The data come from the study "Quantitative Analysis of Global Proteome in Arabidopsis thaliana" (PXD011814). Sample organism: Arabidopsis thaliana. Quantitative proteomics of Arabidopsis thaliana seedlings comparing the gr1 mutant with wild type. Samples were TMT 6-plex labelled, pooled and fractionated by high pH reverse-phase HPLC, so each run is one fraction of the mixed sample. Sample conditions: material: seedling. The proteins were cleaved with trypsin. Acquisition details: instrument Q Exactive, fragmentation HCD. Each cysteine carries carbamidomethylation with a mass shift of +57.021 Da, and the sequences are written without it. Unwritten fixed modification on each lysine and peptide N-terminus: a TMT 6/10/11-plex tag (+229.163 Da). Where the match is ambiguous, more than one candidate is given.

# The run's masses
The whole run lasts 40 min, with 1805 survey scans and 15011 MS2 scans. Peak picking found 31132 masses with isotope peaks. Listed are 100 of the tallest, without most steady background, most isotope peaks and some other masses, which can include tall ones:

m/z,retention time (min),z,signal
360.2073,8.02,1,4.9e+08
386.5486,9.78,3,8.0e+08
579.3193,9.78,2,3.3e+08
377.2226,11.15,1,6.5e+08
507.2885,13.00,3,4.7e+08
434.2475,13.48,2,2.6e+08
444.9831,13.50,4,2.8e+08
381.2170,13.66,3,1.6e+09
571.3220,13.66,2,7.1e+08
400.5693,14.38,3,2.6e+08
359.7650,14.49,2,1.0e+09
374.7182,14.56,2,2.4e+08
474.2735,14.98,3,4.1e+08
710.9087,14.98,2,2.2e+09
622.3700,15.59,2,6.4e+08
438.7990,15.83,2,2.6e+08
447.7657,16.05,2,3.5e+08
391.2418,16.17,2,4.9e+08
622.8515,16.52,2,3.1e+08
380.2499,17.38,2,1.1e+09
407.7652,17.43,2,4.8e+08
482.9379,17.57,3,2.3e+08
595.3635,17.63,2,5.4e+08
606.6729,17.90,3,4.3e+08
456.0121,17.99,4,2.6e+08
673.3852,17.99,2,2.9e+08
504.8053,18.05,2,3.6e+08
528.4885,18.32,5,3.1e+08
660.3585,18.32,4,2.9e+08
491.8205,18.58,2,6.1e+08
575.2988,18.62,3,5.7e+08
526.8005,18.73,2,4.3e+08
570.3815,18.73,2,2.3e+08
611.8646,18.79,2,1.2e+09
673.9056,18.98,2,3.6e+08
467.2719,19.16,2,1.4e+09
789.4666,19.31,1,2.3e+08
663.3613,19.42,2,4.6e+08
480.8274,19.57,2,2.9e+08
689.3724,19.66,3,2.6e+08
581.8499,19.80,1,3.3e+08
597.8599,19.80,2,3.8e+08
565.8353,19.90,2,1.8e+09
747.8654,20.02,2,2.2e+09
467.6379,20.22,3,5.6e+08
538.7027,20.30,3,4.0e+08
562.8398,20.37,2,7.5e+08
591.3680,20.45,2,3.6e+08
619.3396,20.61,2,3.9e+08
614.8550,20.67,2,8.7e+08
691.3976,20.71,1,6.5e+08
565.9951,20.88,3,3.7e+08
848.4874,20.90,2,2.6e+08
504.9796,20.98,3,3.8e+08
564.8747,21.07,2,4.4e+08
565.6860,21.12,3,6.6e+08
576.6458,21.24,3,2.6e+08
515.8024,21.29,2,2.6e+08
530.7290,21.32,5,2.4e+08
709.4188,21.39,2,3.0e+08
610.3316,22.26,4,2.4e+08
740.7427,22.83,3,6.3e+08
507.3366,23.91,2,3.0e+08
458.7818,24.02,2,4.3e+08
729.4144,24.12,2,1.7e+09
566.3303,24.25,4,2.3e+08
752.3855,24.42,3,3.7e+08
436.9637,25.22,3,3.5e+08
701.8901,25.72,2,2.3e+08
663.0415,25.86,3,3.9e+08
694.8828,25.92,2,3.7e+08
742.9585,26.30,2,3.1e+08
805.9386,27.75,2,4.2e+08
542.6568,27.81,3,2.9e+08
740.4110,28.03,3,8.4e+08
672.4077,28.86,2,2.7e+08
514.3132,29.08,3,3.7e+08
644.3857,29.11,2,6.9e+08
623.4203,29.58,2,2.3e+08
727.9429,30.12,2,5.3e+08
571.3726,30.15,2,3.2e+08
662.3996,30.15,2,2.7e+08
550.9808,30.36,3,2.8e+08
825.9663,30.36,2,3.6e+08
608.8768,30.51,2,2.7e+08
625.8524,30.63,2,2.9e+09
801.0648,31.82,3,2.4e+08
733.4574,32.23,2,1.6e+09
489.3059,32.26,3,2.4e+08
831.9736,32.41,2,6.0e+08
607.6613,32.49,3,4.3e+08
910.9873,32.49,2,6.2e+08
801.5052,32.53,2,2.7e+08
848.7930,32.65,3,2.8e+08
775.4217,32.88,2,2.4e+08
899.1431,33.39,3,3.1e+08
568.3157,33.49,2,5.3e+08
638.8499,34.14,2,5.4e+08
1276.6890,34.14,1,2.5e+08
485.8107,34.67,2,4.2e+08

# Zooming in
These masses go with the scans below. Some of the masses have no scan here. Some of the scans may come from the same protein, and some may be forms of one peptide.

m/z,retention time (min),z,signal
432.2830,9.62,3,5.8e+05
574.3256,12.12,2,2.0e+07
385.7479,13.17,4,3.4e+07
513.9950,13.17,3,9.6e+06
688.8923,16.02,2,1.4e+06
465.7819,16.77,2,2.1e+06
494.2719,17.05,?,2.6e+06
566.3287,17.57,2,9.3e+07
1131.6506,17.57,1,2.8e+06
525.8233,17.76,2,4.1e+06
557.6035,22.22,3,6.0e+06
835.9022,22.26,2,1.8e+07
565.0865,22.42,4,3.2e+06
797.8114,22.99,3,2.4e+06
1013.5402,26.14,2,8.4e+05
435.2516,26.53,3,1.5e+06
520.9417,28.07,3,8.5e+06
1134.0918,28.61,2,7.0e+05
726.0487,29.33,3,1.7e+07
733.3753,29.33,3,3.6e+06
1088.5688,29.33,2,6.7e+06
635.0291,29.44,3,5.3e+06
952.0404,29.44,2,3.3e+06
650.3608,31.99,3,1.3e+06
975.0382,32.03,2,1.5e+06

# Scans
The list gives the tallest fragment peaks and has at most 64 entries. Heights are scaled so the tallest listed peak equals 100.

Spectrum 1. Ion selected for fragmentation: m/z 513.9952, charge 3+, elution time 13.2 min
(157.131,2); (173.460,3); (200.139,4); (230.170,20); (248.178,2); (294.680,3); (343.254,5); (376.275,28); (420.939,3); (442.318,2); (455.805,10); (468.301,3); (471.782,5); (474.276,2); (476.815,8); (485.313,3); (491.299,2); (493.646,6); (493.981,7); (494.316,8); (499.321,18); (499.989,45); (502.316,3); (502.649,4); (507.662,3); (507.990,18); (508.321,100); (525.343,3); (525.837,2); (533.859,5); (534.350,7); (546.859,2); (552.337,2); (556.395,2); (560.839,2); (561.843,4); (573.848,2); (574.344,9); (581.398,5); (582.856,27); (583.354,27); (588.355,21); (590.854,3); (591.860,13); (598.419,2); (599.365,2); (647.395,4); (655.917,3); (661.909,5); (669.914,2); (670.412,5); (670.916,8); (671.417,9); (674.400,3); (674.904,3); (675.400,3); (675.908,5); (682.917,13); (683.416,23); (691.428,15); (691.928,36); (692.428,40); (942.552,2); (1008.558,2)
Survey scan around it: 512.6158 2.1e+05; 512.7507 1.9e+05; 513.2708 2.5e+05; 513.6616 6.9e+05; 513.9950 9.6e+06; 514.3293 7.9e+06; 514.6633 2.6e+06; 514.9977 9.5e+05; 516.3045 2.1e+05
Best hit: LVRPTRPDK, 99%
Source protein: Large ribosomal subunit protein eL15z (RPL15A, O23515) (or a close relative)
Matched peaks: 508.321 [parent-NH3 3+], 376.275 [y1], 583.354 [b8 2+ isotope], 582.856 [b8 2+], 588.355 [y3], 230.170 [whole tag], 507.990 [parent-H2O 3+], 574.344 [b8-NH3 2+], 476.815 [b6 2+], 471.782 [y6 2+], 343.254 [b1], 581.398 [b3-NH3], 468.301 [b6-NH3 2+], 590.854 [y8-NH3 2+], 525.343 [b7 2+], 294.680 [y3 2+], 474.276 [y2-NH3], 491.299 [y2], 442.318 [b2], 598.419 [b3], 599.365 [y8 2+], 573.848 [b8-H2O 2+], 942.552 [y6]

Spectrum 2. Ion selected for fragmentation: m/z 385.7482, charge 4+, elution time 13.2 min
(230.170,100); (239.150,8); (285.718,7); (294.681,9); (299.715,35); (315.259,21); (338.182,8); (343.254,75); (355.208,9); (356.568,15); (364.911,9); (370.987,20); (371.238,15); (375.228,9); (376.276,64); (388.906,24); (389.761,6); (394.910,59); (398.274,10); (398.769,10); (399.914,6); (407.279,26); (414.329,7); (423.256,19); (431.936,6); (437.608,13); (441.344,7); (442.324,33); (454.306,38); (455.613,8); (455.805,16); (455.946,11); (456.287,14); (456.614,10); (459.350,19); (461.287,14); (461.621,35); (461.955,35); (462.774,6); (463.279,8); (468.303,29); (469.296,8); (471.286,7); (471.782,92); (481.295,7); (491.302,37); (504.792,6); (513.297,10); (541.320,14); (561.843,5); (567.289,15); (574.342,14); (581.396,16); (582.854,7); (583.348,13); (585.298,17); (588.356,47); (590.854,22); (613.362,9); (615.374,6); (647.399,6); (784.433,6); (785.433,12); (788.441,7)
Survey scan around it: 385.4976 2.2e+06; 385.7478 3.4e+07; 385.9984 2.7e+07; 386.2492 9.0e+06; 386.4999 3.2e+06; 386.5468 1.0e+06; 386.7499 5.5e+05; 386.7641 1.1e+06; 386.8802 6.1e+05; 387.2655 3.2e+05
The same neutral mass as scan 1, at another charge and at about the same time. The peaks in common include scan 1's b1, b2, b8 2+, y1, y2, y3, y3 2+ and y6 2+.
Best hit: LVRPTRPDK, 99%
Source protein: Large ribosomal subunit protein eL15z (RPL15A, O23515) (or a close relative)
Matched peaks: 230.170 [whole tag], 471.782 [y6 2+], 343.254 [b1], 376.276 [y1], 588.356 [y3], 491.302 [y2], 299.715 [b3 2+], 442.324 [b2], 468.303 [b6-NH3 2+], 388.906 [b8 3+], 590.854 [y8-NH3 2+], 315.259 [a1], 423.256 [y5 2+], 581.396 [b3-NH3], 567.289 [internal-PTRPD], 541.320 [y7-NH3 2+], 574.342 [b8-NH3 2+], 398.769 [b5 2+], 294.681 [y3 2+], 355.208 [internal-RPT], 414.329 [a2], 582.854 [b8 2+], 399.914 [y8 3+], 389.761 [b5-H2O 2+], 462.774 [y6-H2O 2+]

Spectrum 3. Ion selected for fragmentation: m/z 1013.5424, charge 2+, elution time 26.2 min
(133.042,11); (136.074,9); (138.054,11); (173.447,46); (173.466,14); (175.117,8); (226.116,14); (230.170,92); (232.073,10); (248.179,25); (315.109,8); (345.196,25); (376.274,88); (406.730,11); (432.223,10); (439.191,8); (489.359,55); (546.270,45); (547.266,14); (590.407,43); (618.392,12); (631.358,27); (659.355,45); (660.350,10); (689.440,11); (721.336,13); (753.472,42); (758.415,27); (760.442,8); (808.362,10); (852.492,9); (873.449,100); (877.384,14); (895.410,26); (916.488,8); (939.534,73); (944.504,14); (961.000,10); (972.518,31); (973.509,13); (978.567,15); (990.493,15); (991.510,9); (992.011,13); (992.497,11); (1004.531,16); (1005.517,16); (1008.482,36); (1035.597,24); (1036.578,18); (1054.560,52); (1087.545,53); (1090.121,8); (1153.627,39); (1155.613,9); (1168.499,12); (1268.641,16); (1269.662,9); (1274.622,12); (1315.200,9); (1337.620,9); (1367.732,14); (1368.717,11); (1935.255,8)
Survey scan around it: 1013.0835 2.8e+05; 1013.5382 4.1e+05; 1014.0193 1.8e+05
Best hit: DSNIVDVN[+0.9840]SYAELK, 99%
Source protein: Proline--tRNA ligase, chloroplastic/mitochondrial (OVA6, Q9FYR6)
Matched peaks: 873.449 [b6], 230.170 [whole tag], 376.274 [y1], 939.534 [y6], 489.359 [y2], 1087.545 [b8], 1054.560 [y7], 659.355 [b4], 546.270 [b3], 1153.627 [y8], 972.518 [b7], 631.358 [a4], 758.415 [b5], 345.196 [b1], 1268.641 [y9], 1004.531 [parent-H2O 2+], 1367.732 [y10], 689.440 [y4], 432.223 [b2], 852.492 [y5], 136.074 [immonium Y]

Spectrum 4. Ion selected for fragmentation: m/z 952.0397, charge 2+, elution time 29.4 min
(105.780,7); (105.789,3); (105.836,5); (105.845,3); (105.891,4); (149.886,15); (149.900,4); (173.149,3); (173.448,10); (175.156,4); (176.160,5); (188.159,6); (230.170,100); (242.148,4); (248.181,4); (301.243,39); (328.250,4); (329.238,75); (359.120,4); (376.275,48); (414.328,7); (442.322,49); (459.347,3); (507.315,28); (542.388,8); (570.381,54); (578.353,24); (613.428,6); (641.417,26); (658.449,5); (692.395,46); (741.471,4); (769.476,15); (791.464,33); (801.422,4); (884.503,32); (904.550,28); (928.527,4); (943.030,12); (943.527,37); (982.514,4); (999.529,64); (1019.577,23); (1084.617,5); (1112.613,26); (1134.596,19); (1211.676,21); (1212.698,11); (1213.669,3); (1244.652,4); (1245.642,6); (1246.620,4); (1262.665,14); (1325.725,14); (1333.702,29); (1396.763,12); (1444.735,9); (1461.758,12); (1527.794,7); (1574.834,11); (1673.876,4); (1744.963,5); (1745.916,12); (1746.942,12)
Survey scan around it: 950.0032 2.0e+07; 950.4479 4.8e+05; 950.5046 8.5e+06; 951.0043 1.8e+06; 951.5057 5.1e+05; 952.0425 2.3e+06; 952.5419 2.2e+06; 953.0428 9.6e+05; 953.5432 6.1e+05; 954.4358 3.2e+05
Best hit: VLQAQDDIVNAMK, 99%
Source protein: V-type proton ATPase subunit E1 (VHA-E1, Q39258) (or a close relative)
Matched peaks: 230.170 [whole tag], 329.238 [b1], 999.529 [b7], 570.381 [b3], 442.322 [b2], 376.275 [y1], 692.395 [y4], 301.243 [a1], 943.527 [parent-NH3 2+], 791.464 [y5], 884.503 [b6], 1333.702 [y10], 507.315 [y2], 904.550 [y6], 641.417 [b4], 1112.613 [b8], 578.353 [y3], 1019.577 [y7], 1211.676 [b9], 1134.596 [y8], 769.476 [b5], 1325.725 [b10], 1262.665 [y9], 943.030 [parent-H2O 2+], 1396.763 [b11], 1461.758 [y11], 1574.834 [y12], 1444.735 [y11-NH3], 542.388 [a3], 1527.794 [b12], 414.328 [a2], 1245.642 [y9-NH3], 1084.617 [a8], 242.148 [internal-LQ], 359.120 [internal-QDD], 1244.652 [y9-H2O]

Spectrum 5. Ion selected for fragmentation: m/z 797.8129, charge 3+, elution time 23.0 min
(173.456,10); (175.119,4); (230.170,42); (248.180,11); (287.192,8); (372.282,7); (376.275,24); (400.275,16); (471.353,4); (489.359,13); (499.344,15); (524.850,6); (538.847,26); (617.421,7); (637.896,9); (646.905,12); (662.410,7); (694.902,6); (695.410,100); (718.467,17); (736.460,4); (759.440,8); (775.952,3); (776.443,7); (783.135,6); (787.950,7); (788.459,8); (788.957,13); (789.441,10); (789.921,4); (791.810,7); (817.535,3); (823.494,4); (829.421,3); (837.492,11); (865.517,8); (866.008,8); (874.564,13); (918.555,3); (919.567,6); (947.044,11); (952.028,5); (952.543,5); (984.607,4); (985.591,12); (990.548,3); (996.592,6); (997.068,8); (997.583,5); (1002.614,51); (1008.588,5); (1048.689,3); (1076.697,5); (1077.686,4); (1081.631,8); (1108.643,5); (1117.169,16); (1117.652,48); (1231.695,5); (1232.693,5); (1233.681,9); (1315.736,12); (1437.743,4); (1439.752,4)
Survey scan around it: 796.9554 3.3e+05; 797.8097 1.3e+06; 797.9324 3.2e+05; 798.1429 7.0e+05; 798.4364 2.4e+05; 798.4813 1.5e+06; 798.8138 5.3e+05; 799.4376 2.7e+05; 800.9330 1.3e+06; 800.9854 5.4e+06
Best hit: GIVYGKPTN[+0.9840]QGVTQLK, 99%
Source protein: Large ribosomal subunit protein eL15z (RPL15A, O23515) (or a close relative)
Matched peaks: 695.410 [b9 2+], 1002.614 [y7], 1117.652 [y8], 230.170 [whole tag], 538.847 [b6 2+], 376.275 [y1], 718.467 [y4], 400.275 [b2], 499.344 [b3], 874.564 [y6], 788.957 [b11 2+ 2nd isotope], 489.359 [y2], 1315.736 [y10], 985.591 [y7-NH3], 947.044 [y13 2+], 837.492 [b12 2+], 637.896 [b8 2+], 788.459 [b11 2+ isotope], 759.440 [b10 2+], 865.517 [y12 2+], 287.192 [b1], 662.410 [b4], 787.950 [b11 2+], 791.810 [parent-H2O 3+], 372.282 [a2], 617.421 [y3], 996.592 [y14 2+], 1076.697 [b6], 952.028 [b14 2+], 1008.588 [b15 2+], 984.607 [y7-H2O], 471.353 [a3], 1048.689 [a6], 817.535 [y5]

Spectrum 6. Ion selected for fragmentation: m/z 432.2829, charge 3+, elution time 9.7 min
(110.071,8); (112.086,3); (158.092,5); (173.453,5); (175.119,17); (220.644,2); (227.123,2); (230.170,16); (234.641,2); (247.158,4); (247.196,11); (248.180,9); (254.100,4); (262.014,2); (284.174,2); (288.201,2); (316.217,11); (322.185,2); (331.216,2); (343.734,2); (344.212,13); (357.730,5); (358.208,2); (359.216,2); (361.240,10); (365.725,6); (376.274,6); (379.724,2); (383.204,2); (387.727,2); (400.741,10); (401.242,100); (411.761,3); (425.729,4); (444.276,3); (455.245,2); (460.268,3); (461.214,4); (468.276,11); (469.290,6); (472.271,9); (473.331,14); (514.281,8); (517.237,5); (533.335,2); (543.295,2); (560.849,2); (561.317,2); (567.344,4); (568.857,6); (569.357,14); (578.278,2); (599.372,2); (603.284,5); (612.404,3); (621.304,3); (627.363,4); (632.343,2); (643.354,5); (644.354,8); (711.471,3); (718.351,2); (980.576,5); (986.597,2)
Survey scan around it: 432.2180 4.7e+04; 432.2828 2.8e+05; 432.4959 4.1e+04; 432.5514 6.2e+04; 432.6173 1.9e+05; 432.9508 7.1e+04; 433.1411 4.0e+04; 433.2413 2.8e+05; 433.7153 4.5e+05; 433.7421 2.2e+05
Best hit: THVVRPK, 90%
Source protein: Phospholipase/carboxylesterase/thioesterase domain-containing protein (AN1_LOCUS22807, A0A654G2P9)
Matched peaks: 230.170 [whole tag], 473.331 [y2], 468.276 [b2], 110.071 [immonium H], 376.274 [y1], 567.344 [b3], 612.404 [y3-NH3], 411.761 [b5 2+], 711.471 [y4-NH3], 112.086 [immonium R-NH3], 234.641 [b2 2+], 331.216 [b1], 284.174 [b3 2+]

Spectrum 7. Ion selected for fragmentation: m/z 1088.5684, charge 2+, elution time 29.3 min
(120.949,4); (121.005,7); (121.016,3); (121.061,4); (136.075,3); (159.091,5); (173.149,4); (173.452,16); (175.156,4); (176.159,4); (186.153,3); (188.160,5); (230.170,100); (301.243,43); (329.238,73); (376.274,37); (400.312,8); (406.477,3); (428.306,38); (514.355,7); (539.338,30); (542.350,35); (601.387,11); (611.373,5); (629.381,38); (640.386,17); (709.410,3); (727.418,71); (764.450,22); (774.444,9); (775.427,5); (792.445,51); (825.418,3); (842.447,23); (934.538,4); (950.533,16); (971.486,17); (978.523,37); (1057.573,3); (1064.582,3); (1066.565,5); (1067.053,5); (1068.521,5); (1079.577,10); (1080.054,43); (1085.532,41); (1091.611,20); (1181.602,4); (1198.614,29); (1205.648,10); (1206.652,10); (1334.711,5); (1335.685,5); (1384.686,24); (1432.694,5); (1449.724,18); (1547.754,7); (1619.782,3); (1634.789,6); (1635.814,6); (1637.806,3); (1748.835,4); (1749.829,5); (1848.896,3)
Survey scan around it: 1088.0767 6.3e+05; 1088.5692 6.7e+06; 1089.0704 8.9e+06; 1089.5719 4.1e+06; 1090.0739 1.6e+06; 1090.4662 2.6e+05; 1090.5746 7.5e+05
Best hit: VVNSYWLNEDSTYK, 99%
Source protein: Large ribosomal subunit protein eL15z (RPL15A, O23515) (or a close relative)
Matched peaks: 230.170 [whole tag], 329.238 [b1], 727.418 [y4], 792.445 [b5], 1080.054 [parent-NH3 2+], 301.243 [a1], 1085.532 [y7], 629.381 [b4], 428.306 [b2], 376.274 [y1], 978.523 [b6], 542.350 [b3], 539.338 [y2], 1198.614 [y8], 1384.686 [y9], 842.447 [y5], 764.450 [a5], 1091.611 [b7], 1449.724 [b10], 971.486 [y6], 640.386 [y3], 950.533 [a6], 601.387 [a4], 1206.652 [b8 isotope], 1205.648 [b8], 400.312 [a2], 514.355 [a3], 1547.754 [y10], 1634.789 [y11], 1749.829 [y12 isotope], 159.091 [immonium W], 1432.694 [b10-NH3], 611.373 [b4-H2O], 1748.835 [y12], 136.075 [immonium Y], 709.410 [y4-H2O], 1637.806 [b12], 1619.782 [b12-H2O], 825.418 [y5-NH3]

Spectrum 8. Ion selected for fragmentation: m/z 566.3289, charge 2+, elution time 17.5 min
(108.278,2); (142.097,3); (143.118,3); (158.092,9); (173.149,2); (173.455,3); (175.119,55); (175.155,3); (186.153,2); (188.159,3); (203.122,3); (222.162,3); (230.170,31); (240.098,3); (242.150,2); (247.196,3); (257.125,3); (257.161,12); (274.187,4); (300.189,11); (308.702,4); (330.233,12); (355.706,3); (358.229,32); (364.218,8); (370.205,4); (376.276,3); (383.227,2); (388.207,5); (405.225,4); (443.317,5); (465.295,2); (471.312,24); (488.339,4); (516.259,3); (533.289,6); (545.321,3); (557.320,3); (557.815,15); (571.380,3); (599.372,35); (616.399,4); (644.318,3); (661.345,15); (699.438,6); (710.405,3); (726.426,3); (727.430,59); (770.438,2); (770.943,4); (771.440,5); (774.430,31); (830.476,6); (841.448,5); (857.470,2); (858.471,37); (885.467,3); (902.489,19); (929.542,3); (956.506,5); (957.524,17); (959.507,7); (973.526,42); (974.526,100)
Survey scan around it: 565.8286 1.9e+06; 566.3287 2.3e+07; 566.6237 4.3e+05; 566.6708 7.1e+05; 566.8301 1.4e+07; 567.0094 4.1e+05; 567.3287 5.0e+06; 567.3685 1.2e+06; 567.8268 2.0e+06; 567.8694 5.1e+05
Best hit: QIQQMVR, 99%
Source protein: V-type proton ATPase subunit E1 (VHA-E1, Q39258) (or a close relative)
Matched peaks: 727.430 [b4], 175.119 [y1], 858.471 [b5], 599.372 [b3], 358.229 [b1], 774.430 [y6], 230.170 [whole tag], 471.312 [b2], 557.815 [parent-NH3 2+], 661.345 [y5], 330.233 [a1], 257.161 [y2-NH3], 158.092 [y1-NH3], 830.476 [a5], 699.438 [a4], 533.289 [y4], 443.317 [a2], 841.448 [b5-NH3], 274.187 [y2], 405.225 [y3], 557.320 [parent-H2O 2+], 710.405 [b4-NH3], 257.125 [internal-QQ], 644.318 [y5-NH3], 571.380 [a3], 516.259 [y4-NH3], 242.150 [internal-IQ]

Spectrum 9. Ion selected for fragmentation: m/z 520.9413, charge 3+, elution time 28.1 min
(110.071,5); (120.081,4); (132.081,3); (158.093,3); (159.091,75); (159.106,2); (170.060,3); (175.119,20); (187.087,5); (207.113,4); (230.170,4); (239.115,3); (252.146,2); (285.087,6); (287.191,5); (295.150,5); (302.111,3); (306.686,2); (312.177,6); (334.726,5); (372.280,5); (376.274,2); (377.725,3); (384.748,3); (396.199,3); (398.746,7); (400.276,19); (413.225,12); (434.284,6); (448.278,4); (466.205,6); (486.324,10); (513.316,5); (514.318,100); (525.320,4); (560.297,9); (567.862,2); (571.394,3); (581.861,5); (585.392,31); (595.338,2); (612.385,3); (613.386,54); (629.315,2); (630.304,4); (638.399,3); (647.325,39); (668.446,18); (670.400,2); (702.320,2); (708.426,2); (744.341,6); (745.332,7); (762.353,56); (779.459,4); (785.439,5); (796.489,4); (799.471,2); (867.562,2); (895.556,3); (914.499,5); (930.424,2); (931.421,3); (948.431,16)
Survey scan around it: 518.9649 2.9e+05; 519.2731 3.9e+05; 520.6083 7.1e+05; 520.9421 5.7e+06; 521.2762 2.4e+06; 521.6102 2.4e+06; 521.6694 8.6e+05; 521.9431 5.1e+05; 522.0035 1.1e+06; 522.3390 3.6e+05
Best hit: GLNVWDSFTHR, 99%
Source protein: Myrosinase 1 (TGG1, P37702)
Matched peaks: 514.318 [b3], 159.091 [immonium W], 762.353 [y6], 613.386 [b4], 647.325 [y5], 585.392 [a4], 175.119 [y1], 400.276 [b2], 948.431 [y7], 413.225 [y3], 486.324 [a3], 560.297 [y4], 745.332 [y6-NH3], 744.341 [y6-H2O], 466.205 [y7-NH3 2+], 312.177 [y2], 372.280 [a2], 287.191 [b1], 295.150 [y2-NH3], 110.071 [immonium H], 914.499 [b6], 120.081 [immonium F], 230.170 [whole tag], 630.304 [y5-NH3], 207.113 [y3 2+], 302.111 [internal-WD], 396.199 [y3-NH3], 158.093 [y1-NH3], 239.115 [internal-TH], 629.315 [y5-H2O], 930.424 [y7-H2O], 799.471 [b5]
Likely co-fragmented peptide: RPELAVPGLLLR, charge 3, m/z 521.67; its peaks: 571.394 [y5], 668.446 [y6], 796.489 [b5], 895.556 [b6]

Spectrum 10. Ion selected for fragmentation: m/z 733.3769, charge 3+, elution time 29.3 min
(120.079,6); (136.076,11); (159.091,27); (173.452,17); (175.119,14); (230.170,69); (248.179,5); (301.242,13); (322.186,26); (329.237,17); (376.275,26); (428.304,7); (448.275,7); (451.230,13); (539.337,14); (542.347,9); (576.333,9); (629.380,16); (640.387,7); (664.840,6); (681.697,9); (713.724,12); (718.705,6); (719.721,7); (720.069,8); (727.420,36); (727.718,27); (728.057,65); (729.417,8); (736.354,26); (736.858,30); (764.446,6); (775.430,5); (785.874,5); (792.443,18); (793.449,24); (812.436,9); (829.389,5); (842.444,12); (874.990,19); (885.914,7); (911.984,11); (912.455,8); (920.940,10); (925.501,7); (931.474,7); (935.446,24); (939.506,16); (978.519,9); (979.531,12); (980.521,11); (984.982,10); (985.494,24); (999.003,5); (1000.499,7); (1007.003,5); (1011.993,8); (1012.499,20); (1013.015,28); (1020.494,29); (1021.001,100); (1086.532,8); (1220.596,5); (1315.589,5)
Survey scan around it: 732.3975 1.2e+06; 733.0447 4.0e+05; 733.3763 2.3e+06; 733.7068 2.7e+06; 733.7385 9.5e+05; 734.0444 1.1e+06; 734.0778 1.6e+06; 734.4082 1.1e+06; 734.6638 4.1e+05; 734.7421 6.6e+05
Relative to scan 7, this peptide measures about 21.99 Da heavier. The peaks in common include scan 7's b4, b5, b6, y1, y2, y3, y4 and y5. Shifted by that mass: that scan's y8 to 1220.596.
Best hit: VVNSYWLNEDSTYK with a sodium ion in place of a proton (+21.982 Da); the site is not settled, 90%
Source protein: Large ribosomal subunit protein eL15z (RPL15A, O23515) (or a close relative)
Matched peaks: 230.170 [whole tag], 727.420 [y4], 159.091 [immonium W], 376.275 [y1], 935.446 [y13 2+], 792.443 [b5], 329.237 [b1], 629.380 [b4], 539.337 [y2], 301.242 [a1], 842.444 [y5], 136.076 [immonium Y], 978.519 [b6], 542.347 [b3], 885.914 [y12 2+], 428.304 [b2], 640.387 [y3], 764.446 [a5], 1220.596 [y8]

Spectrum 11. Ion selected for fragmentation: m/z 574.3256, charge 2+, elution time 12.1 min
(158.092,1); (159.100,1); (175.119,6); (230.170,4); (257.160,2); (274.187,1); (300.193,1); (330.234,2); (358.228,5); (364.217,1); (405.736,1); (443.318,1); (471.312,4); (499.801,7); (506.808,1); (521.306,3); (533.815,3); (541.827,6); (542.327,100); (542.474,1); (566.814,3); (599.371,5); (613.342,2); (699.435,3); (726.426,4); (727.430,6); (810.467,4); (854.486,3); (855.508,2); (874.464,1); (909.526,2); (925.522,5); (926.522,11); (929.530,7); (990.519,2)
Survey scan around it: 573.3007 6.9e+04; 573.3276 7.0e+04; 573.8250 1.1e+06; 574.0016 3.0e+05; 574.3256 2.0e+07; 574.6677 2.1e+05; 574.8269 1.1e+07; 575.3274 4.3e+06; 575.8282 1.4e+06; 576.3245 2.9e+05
Relative to scan 8, the neutral mass is about 15.99 Da heavier. The peaks in common include that scan's b1, b2, b3, b4, y1 and y2. Shifted by that mass: scan 8's b5 to 874.464.
Best hit: QIQQM[+15.9949]VR, 99%
Source protein: V-type proton ATPase subunit E1 (VHA-E1, Q39258) (or a close relative)
Matched peaks: 542.327 [parent-CH4SO 2+], 727.430 [b4], 175.119 [y1], 599.371 [b3], 358.228 [b1], 230.170 [whole tag], 726.426 [y6-CH4SO], 810.467 [b5-CH4SO], 471.312 [b2], 699.435 [a4], 330.234 [a1], 257.160 [y2-NH3], 613.342 [y5-CH4SO], 274.187 [y2], 874.464 [b5], 158.092 [y1-NH3], 443.318 [a2]

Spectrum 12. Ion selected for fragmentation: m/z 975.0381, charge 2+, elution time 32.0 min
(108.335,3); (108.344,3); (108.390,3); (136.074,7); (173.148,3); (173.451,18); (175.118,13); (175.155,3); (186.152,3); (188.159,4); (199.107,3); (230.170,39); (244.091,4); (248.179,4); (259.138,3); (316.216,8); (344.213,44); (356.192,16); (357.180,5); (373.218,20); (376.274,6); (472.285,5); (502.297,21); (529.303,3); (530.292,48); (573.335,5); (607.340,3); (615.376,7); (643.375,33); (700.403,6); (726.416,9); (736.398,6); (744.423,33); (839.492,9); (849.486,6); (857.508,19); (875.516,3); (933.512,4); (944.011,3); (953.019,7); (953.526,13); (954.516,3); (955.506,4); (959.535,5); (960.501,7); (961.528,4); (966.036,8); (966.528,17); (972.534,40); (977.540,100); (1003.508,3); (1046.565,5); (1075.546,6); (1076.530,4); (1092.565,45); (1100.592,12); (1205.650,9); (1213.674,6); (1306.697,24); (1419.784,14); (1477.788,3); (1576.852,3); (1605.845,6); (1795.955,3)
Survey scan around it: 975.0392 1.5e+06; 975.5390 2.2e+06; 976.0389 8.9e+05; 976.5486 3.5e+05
Best hit: NWITIN[+0.9840]QLYTVPTR, 99%
Source protein: Myrosinase 1 (TGG1, P37702)
Matched peaks: 977.540 [y8], 530.292 [b2], 1092.565 [y9], 344.213 [b1], 972.534 [b6], 230.170 [whole tag], 744.423 [b4], 643.375 [b3], 1306.697 [y11], 502.297 [a2], 373.218 [y3], 857.508 [b5], 966.528 [parent-NH3 2+], 356.192 [y3-NH3], 1419.784 [y12], 175.118 [y1], 1100.592 [b7], 726.416 [b4-H2O], 1205.650 [y10], 839.492 [b5-H2O], 966.036 [parent-H2O 2+], 316.216 [a1], 615.376 [a3], 136.074 [immonium Y], 849.486 [y7], 1213.674 [b8], 736.398 [y6], 1075.546 [y9-NH3], 472.285 [y4], 959.535 [y8-H2O], 573.335 [y5], 955.506 [b6-NH3], 244.091 [internal-N[+0.9840]Q], 199.107 [internal-PT], 954.516 [b6-H2O], 1576.852 [b11], 1477.788 [b10], 259.138 [y2-NH3]

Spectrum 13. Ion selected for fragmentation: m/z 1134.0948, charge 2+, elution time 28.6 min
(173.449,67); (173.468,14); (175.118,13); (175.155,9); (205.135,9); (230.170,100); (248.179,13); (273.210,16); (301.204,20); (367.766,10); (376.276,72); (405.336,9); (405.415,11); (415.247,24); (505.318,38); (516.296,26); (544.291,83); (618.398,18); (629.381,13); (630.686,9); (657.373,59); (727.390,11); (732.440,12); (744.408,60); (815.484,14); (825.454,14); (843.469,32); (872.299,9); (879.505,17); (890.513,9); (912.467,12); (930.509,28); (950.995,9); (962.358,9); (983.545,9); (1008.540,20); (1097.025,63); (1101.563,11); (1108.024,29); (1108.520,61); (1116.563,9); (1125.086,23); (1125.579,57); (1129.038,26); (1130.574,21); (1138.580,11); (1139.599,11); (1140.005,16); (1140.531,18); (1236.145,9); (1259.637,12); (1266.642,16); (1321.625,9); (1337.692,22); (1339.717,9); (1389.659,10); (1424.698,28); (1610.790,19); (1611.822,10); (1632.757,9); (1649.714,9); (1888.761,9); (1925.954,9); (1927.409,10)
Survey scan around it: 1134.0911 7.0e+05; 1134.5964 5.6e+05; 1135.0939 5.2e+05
Best hit: ANEISVSAEEEFNIEK, 99%
Source protein: V-type proton ATPase subunit E1 (VHA-E1, Q39258)
Matched peaks: 230.170 [whole tag], 544.291 [b3], 376.276 [y1], 744.408 [b5], 657.373 [b4], 1125.579 [parent-NH3 2+], 505.318 [y2], 843.469 [b6], 930.509 [b7], 1424.698 [y10], 516.296 [a3], 415.247 [b2], 1125.086 [parent-H2O 2+], 1337.692 [y9], 1130.574 [b9], 1008.540 [y6], 301.204 [b1], 1610.790 [y12], 618.398 [y3], 879.505 [y5], 273.210 [a1], 1266.642 [y8], 825.454 [b6-H2O], 629.381 [a4], 732.440 [y4], 1259.637 [b10], 727.390 [b5-NH3], 1632.757 [b13-NH3], 983.545 [b8-H2O]

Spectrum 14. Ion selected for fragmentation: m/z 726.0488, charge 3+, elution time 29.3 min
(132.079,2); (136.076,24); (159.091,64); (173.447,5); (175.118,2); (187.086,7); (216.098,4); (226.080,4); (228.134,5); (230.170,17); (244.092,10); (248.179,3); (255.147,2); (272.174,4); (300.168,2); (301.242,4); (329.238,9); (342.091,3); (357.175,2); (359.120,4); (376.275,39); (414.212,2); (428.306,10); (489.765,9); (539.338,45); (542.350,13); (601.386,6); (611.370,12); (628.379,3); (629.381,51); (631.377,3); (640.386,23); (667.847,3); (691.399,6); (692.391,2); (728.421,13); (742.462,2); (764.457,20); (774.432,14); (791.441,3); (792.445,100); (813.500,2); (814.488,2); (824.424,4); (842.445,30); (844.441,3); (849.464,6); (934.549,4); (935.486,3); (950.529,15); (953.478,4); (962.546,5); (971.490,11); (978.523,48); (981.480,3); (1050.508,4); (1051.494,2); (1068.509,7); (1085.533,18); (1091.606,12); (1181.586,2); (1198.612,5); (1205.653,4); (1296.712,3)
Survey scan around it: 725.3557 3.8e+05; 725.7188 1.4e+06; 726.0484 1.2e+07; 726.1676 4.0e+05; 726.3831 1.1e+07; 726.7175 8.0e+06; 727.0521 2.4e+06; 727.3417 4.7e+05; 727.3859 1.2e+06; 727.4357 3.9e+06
The same neutral mass as scan 7, at another charge and at about the same time. Shared peaks include scan 7's b8, y1, y2, y3, y5, y6, y7 and y8.
Best hit: VVNSYWLNEDSTYK, 99%
Source protein: Large ribosomal subunit protein eL15z (RPL15A, O23515) (or a close relative)
Matched peaks: 792.445 [b5], 159.091 [immonium W], 629.381 [b4], 978.523 [b6], 539.338 [y2], 376.275 [y1], 842.445 [y5], 136.076 [immonium Y], 640.386 [y3], 1085.533 [y7], 230.170 [whole tag], 950.529 [a6], 774.432 [b5-H2O], 542.350 [b3], 1091.606 [b7], 611.370 [b4-H2O], 971.490 [y6], 244.092 [internal-NE], 428.306 [b2], 329.238 [b1], 1068.509 [y7-NH3], 601.386 [a4], 1198.612 [y8], 228.134 [internal-LN], 216.098 [internal-NE-CO], 953.478 [y6-H2O], 359.120 [internal-NED], 226.080 [internal-NE-H2O], 272.174 [internal-WL-CO], 301.242 [a1], 1205.653 [b8], 300.168 [internal-WL], 357.175 [internal-LNE], 1181.586 [y8-NH3], 414.212 [internal-WLN]

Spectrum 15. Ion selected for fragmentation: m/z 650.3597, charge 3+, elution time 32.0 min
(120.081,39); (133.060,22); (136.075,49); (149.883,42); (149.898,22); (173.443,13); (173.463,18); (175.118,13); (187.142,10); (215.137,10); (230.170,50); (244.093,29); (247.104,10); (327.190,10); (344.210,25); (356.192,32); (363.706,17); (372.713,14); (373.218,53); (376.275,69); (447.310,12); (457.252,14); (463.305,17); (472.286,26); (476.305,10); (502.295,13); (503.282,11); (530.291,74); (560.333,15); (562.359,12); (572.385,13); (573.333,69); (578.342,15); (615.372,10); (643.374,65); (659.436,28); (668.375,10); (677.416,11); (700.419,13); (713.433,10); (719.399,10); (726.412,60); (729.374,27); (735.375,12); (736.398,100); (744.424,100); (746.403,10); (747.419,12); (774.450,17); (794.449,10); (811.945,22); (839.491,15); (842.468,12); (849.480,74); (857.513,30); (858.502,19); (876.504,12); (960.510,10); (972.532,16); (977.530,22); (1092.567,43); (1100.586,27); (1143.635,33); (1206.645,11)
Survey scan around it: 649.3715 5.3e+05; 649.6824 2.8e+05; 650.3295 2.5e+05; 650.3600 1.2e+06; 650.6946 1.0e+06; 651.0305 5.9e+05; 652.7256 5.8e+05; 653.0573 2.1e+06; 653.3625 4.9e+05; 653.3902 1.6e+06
Same neutral mass as scan 12, at another charge and at about the same time. The peaks in common include scan 12's y1, y3, y4, y5, y6, y7, y8 and y9.
Best hit: NWITIN[+0.9840]QLYTVPTR, 99%
Source protein: Myrosinase 1 (TGG1, P37702)
Matched peaks: 736.398 [y6], 744.424 [b4], 849.480 [y7], 530.291 [b2], 573.333 [y5], 643.374 [b3], 726.412 [b4-H2O], 373.218 [y3], 230.170 [whole tag], 136.075 [immonium Y], 1092.567 [y9], 356.192 [y3-NH3], 857.513 [b5], 244.093 [internal-N[+0.9840]Q], 1100.586 [b7], 472.286 [y4], 344.210 [b1], 977.530 [y8], 972.532 [b6], 839.491 [b5-H2O], 175.118 [y1], 502.295 [a2], 187.142 [internal-IT-CO], 960.510 [y8-NH3], 215.137 [internal-IT]

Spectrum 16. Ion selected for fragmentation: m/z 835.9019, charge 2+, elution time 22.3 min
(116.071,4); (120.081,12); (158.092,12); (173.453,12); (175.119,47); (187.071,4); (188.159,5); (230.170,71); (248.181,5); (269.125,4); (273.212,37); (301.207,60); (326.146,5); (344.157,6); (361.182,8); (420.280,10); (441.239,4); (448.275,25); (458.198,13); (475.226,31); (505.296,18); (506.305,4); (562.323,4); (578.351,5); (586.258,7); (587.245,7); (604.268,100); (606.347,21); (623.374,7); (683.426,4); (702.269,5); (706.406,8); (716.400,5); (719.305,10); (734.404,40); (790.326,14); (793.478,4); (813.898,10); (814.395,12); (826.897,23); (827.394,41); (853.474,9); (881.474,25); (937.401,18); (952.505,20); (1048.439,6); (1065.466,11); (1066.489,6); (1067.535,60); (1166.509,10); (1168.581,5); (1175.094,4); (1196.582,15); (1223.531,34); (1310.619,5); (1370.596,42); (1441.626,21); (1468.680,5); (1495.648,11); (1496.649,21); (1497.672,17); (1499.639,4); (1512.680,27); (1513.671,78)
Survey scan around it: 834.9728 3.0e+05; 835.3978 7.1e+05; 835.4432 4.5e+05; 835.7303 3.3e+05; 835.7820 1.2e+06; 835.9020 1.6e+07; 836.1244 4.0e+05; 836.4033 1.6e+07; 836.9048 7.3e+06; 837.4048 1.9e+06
Best hit: AFGTQFADENGER, 99%
Source protein: Proline--tRNA ligase, chloroplastic/mitochondrial (OVA6, Q9FYR6)
Matched peaks: 604.268 [y5], 230.170 [whole tag], 1067.535 [b8], 301.207 [b1], 175.119 [y1], 1370.596 [y12], 827.394 [parent-NH3 2+], 734.404 [b5], 273.212 [a1], 1223.531 [y11], 475.226 [y4], 448.275 [b2], 881.474 [b6], 826.897 [parent-H2O 2+], 606.347 [b4], 952.505 [b7], 505.296 [b3], 937.401 [y8], 1196.582 [b9], 790.326 [y7], 458.198 [y4-NH3], 158.092 [y1-NH3], 120.081 [immonium F], 1065.466 [y9], 420.280 [a2], 1166.509 [y10], 719.305 [y6], 853.474 [a6], 361.182 [y3], 706.406 [a5], 586.258 [y5-H2O], 587.245 [y5-NH3], 344.157 [y3-NH3], 1048.439 [y9-NH3], 716.400 [b5-H2O], 702.269 [y6-NH3], 1310.619 [b10], 578.351 [a4], 1168.581 [a9], 187.071 [internal-AD]

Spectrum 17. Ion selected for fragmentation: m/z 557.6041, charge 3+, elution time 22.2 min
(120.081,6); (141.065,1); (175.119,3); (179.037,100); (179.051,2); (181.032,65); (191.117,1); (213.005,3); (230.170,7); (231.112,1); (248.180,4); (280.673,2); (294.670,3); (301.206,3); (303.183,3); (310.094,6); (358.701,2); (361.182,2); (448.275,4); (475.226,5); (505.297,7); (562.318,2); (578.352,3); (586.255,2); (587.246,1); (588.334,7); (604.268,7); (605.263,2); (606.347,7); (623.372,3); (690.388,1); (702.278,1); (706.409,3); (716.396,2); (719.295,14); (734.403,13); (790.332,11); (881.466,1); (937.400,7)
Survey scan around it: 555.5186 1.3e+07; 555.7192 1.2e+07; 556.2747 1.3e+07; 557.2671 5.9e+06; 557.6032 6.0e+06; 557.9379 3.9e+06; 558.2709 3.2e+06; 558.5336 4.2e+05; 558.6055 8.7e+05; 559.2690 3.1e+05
Same neutral mass as scan 16, in a different charge state and at about the same time. Recurring here: that scan's b6, y1, y3, y4, y5, y6, y7 and y8.
Best hit: AFGTQFADENGER, 99%
Source protein: Proline--tRNA ligase, chloroplastic/mitochondrial (OVA6, Q9FYR6)
Matched peaks: 719.295 [y6], 734.403 [b5], 790.332 [y7], 937.400 [y8], 505.297 [b3], 604.268 [y5], 230.170 [whole tag], 606.347 [b4], 588.334 [b4-H2O], 120.081 [immonium F], 475.226 [y4], 448.275 [b2], 301.206 [b1], 175.119 [y1], 706.409 [a5], 578.352 [a4], 586.255 [y5-H2O], 361.182 [y3], 716.396 [b5-H2O], 881.466 [b6], 587.246 [y5-NH3]

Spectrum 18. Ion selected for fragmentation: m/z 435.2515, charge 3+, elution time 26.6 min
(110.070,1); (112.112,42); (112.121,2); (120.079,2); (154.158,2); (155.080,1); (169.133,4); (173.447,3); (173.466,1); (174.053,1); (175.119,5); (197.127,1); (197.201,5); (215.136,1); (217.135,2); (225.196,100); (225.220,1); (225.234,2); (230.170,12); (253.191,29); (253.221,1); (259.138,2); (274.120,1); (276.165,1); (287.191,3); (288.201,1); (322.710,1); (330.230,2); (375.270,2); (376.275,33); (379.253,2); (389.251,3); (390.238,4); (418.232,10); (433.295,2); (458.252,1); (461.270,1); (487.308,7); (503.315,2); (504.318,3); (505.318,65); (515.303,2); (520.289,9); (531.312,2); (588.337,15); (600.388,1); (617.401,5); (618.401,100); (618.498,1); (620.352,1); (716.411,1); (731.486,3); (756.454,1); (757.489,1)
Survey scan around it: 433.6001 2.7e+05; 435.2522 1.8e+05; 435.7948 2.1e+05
Best hit: GMIGPVMITR, 90%
Source protein: Myrosinase 1 (TGG1, P37702)
Matched peaks: 588.337 [b4], 230.170 [whole tag], 418.232 [b2], 520.289 [y4], 175.119 [y1], 390.238 [a2], 389.251 [y3], 287.191 [b1], 531.312 [b3], 259.138 [y2-NH3], 716.411 [y6], 276.165 [y2]

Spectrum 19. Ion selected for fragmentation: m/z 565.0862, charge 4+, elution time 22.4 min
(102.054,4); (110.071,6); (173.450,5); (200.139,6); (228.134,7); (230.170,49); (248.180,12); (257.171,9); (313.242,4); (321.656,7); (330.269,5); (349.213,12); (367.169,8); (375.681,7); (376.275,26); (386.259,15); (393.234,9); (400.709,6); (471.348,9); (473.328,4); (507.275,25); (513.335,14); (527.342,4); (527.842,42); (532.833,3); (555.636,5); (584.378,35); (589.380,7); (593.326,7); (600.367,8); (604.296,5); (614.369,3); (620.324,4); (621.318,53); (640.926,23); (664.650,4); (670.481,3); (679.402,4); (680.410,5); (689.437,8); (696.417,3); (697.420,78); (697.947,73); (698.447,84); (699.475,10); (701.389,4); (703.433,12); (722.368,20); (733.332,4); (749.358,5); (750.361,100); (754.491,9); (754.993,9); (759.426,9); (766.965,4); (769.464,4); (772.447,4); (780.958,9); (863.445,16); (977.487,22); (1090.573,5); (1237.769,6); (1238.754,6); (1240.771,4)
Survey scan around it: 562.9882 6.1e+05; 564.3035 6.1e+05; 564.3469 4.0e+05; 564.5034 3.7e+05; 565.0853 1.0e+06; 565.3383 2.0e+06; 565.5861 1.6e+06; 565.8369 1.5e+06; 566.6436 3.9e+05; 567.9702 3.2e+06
Best hit: YNNEINLLKPSHK, 99%
Source protein: Acyl-CoA-binding domain-containing protein 4 (ACBP4, Q9MA55)
Matched peaks: 750.361 [b4], 698.447 [y8 2+ isotope], 697.420 [y4], 697.947 [y8 2+], 621.318 [b3], 230.170 [whole tag], 527.842 [y5 2+], 584.378 [y6 2+], 376.275 [y1], 507.275 [b2], 640.926 [y7 2+], 977.487 [b6], 722.368 [a4], 863.445 [b5], 513.335 [y2], 349.213 [y4 2+], 393.234 [b1], 754.993 [y9 2+ isotope], 754.491 [y9 2+], 471.348 [internal-LK], 257.171 [y2 2+], 780.958 [b9 2+], 600.367 [y3], 689.437 [y8-NH3 2+], 228.134 [internal-IN], 593.326 [a3], 200.139 [internal-IN-CO], 110.071 [immonium H], 604.296 [b3-NH3], 1090.573 [b7], 102.054 [immonium E], 772.447 [b9-NH3 2+], 733.332 [b4-NH3], 679.402 [y4-H2O]

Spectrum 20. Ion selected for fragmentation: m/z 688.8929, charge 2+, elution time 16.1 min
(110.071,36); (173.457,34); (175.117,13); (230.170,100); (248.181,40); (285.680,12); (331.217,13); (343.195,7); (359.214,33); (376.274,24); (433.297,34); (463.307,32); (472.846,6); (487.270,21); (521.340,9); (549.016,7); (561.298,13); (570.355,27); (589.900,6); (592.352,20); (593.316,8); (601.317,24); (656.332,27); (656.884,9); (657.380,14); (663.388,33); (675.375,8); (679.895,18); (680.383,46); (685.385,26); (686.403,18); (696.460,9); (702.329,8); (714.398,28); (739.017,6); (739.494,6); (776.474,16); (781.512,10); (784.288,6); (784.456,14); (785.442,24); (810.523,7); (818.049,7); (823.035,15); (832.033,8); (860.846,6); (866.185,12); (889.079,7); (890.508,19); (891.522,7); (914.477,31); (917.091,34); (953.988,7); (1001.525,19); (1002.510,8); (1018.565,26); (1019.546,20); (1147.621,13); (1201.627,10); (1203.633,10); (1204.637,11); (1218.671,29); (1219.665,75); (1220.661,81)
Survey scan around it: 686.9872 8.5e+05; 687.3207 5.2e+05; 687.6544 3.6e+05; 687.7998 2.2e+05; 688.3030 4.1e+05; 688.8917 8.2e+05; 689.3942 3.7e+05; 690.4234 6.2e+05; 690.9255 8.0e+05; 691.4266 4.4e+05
Best hit: EQANLESK, 45%; or none of these, 55%
Source protein: SUN domain-containing protein 5 (SUN5, F4JPE9), if the peptide is right
Matched peaks: 230.170 [whole tag], 680.383 [parent-NH3 2+], 359.214 [b1], 463.307 [y2], 914.477 [b6], 1018.565 [y7], 376.274 [y1], 785.442 [b5], 487.270 [b2], 592.352 [y3], 1001.525 [b7], 890.508 [y6], 679.895 [parent-H2O 2+], 331.217 [a1]

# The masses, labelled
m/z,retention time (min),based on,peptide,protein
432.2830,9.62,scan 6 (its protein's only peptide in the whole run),THVVRPK,Phospholipase/carboxylesterase/thioesterase domain-containing protein (A0A654G2P9) (rests on one peptide)
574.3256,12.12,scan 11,QIQQM[+15.9949]VR,VHA-E1 (or a close relative)
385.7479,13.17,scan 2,LVRPTRPDK,RPL15A (or a close relative)
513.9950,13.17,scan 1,LVRPTRPDK,RPL15A (or a close relative)
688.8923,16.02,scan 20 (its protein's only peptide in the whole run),EQANLESK (only a guess),"SUN5, if the peptide is right (rests on one peptide)"
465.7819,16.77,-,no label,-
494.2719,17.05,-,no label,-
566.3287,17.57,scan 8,QIQQMVR,VHA-E1 (or a close relative)
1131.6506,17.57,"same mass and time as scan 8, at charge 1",QIQQMVR,VHA-E1 (or a close relative)
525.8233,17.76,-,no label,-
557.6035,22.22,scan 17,AFGTQFADENGER,OVA6
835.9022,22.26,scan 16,AFGTQFADENGER,OVA6
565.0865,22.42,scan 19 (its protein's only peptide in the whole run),YNNEINLLKPSHK,ACBP4 (rests on one peptide)
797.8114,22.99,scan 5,GIVYGKPTN[+0.9840]QGVTQLK,RPL15A (or a close relative)
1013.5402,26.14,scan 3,DSNIVDVN[+0.9840]SYAELK,OVA6
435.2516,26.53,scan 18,GMIGPVMITR,TGG1
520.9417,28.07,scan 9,GLNVWDSFTHR,TGG1
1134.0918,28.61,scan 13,ANEISVSAEEEFNIEK,VHA-E1
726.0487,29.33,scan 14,VVNSYWLNEDSTYK,RPL15A (or a close relative)
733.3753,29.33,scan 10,"VVNSYWLNEDSTYK, carrying a sodium ion in place of a proton (+21.982 Da) at an undetermined site",RPL15A (or a close relative)
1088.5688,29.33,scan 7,VVNSYWLNEDSTYK,RPL15A (or a close relative)
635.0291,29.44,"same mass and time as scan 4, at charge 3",VLQAQDDIVNAMK,VHA-E1 (or a close relative)
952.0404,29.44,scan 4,VLQAQDDIVNAMK,VHA-E1 (or a close relative)
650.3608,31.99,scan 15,NWITIN[+0.9840]QLYTVPTR,TGG1
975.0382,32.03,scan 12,NWITIN[+0.9840]QLYTVPTR,TGG1

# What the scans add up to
- Scans 1, 2, 5, 7, 10 and 14: 3 peptides of Large ribosomal subunit protein eL15z (RPL15A, O23515). These scans cover residues 39-47, 78-93 and 115-128 of its 204 residues. Each could also come from a close relative.
- Scans 3, 16 and 17: 2 peptides of Proline--tRNA ligase, chloroplastic/mitochondrial (OVA6, Q9FYR6). These scans cover residues 298-310 and 468-481 of its 543 residues.
- Scans 4, 8, 11 and 13: 3 peptides of V-type proton ATPase subunit E1 (VHA-E1, Q39258). These scans cover residues 9-15, 25-40 and 81-93 of its 230 residues. 2 of the peptides could also come from a close relative.
- Scans 9, 12, 15 and 18: 3 peptides of Myrosinase 1 (TGG1, P37702). These scans cover residues 65-75, 199-212 and 269-278 of its 541 residues.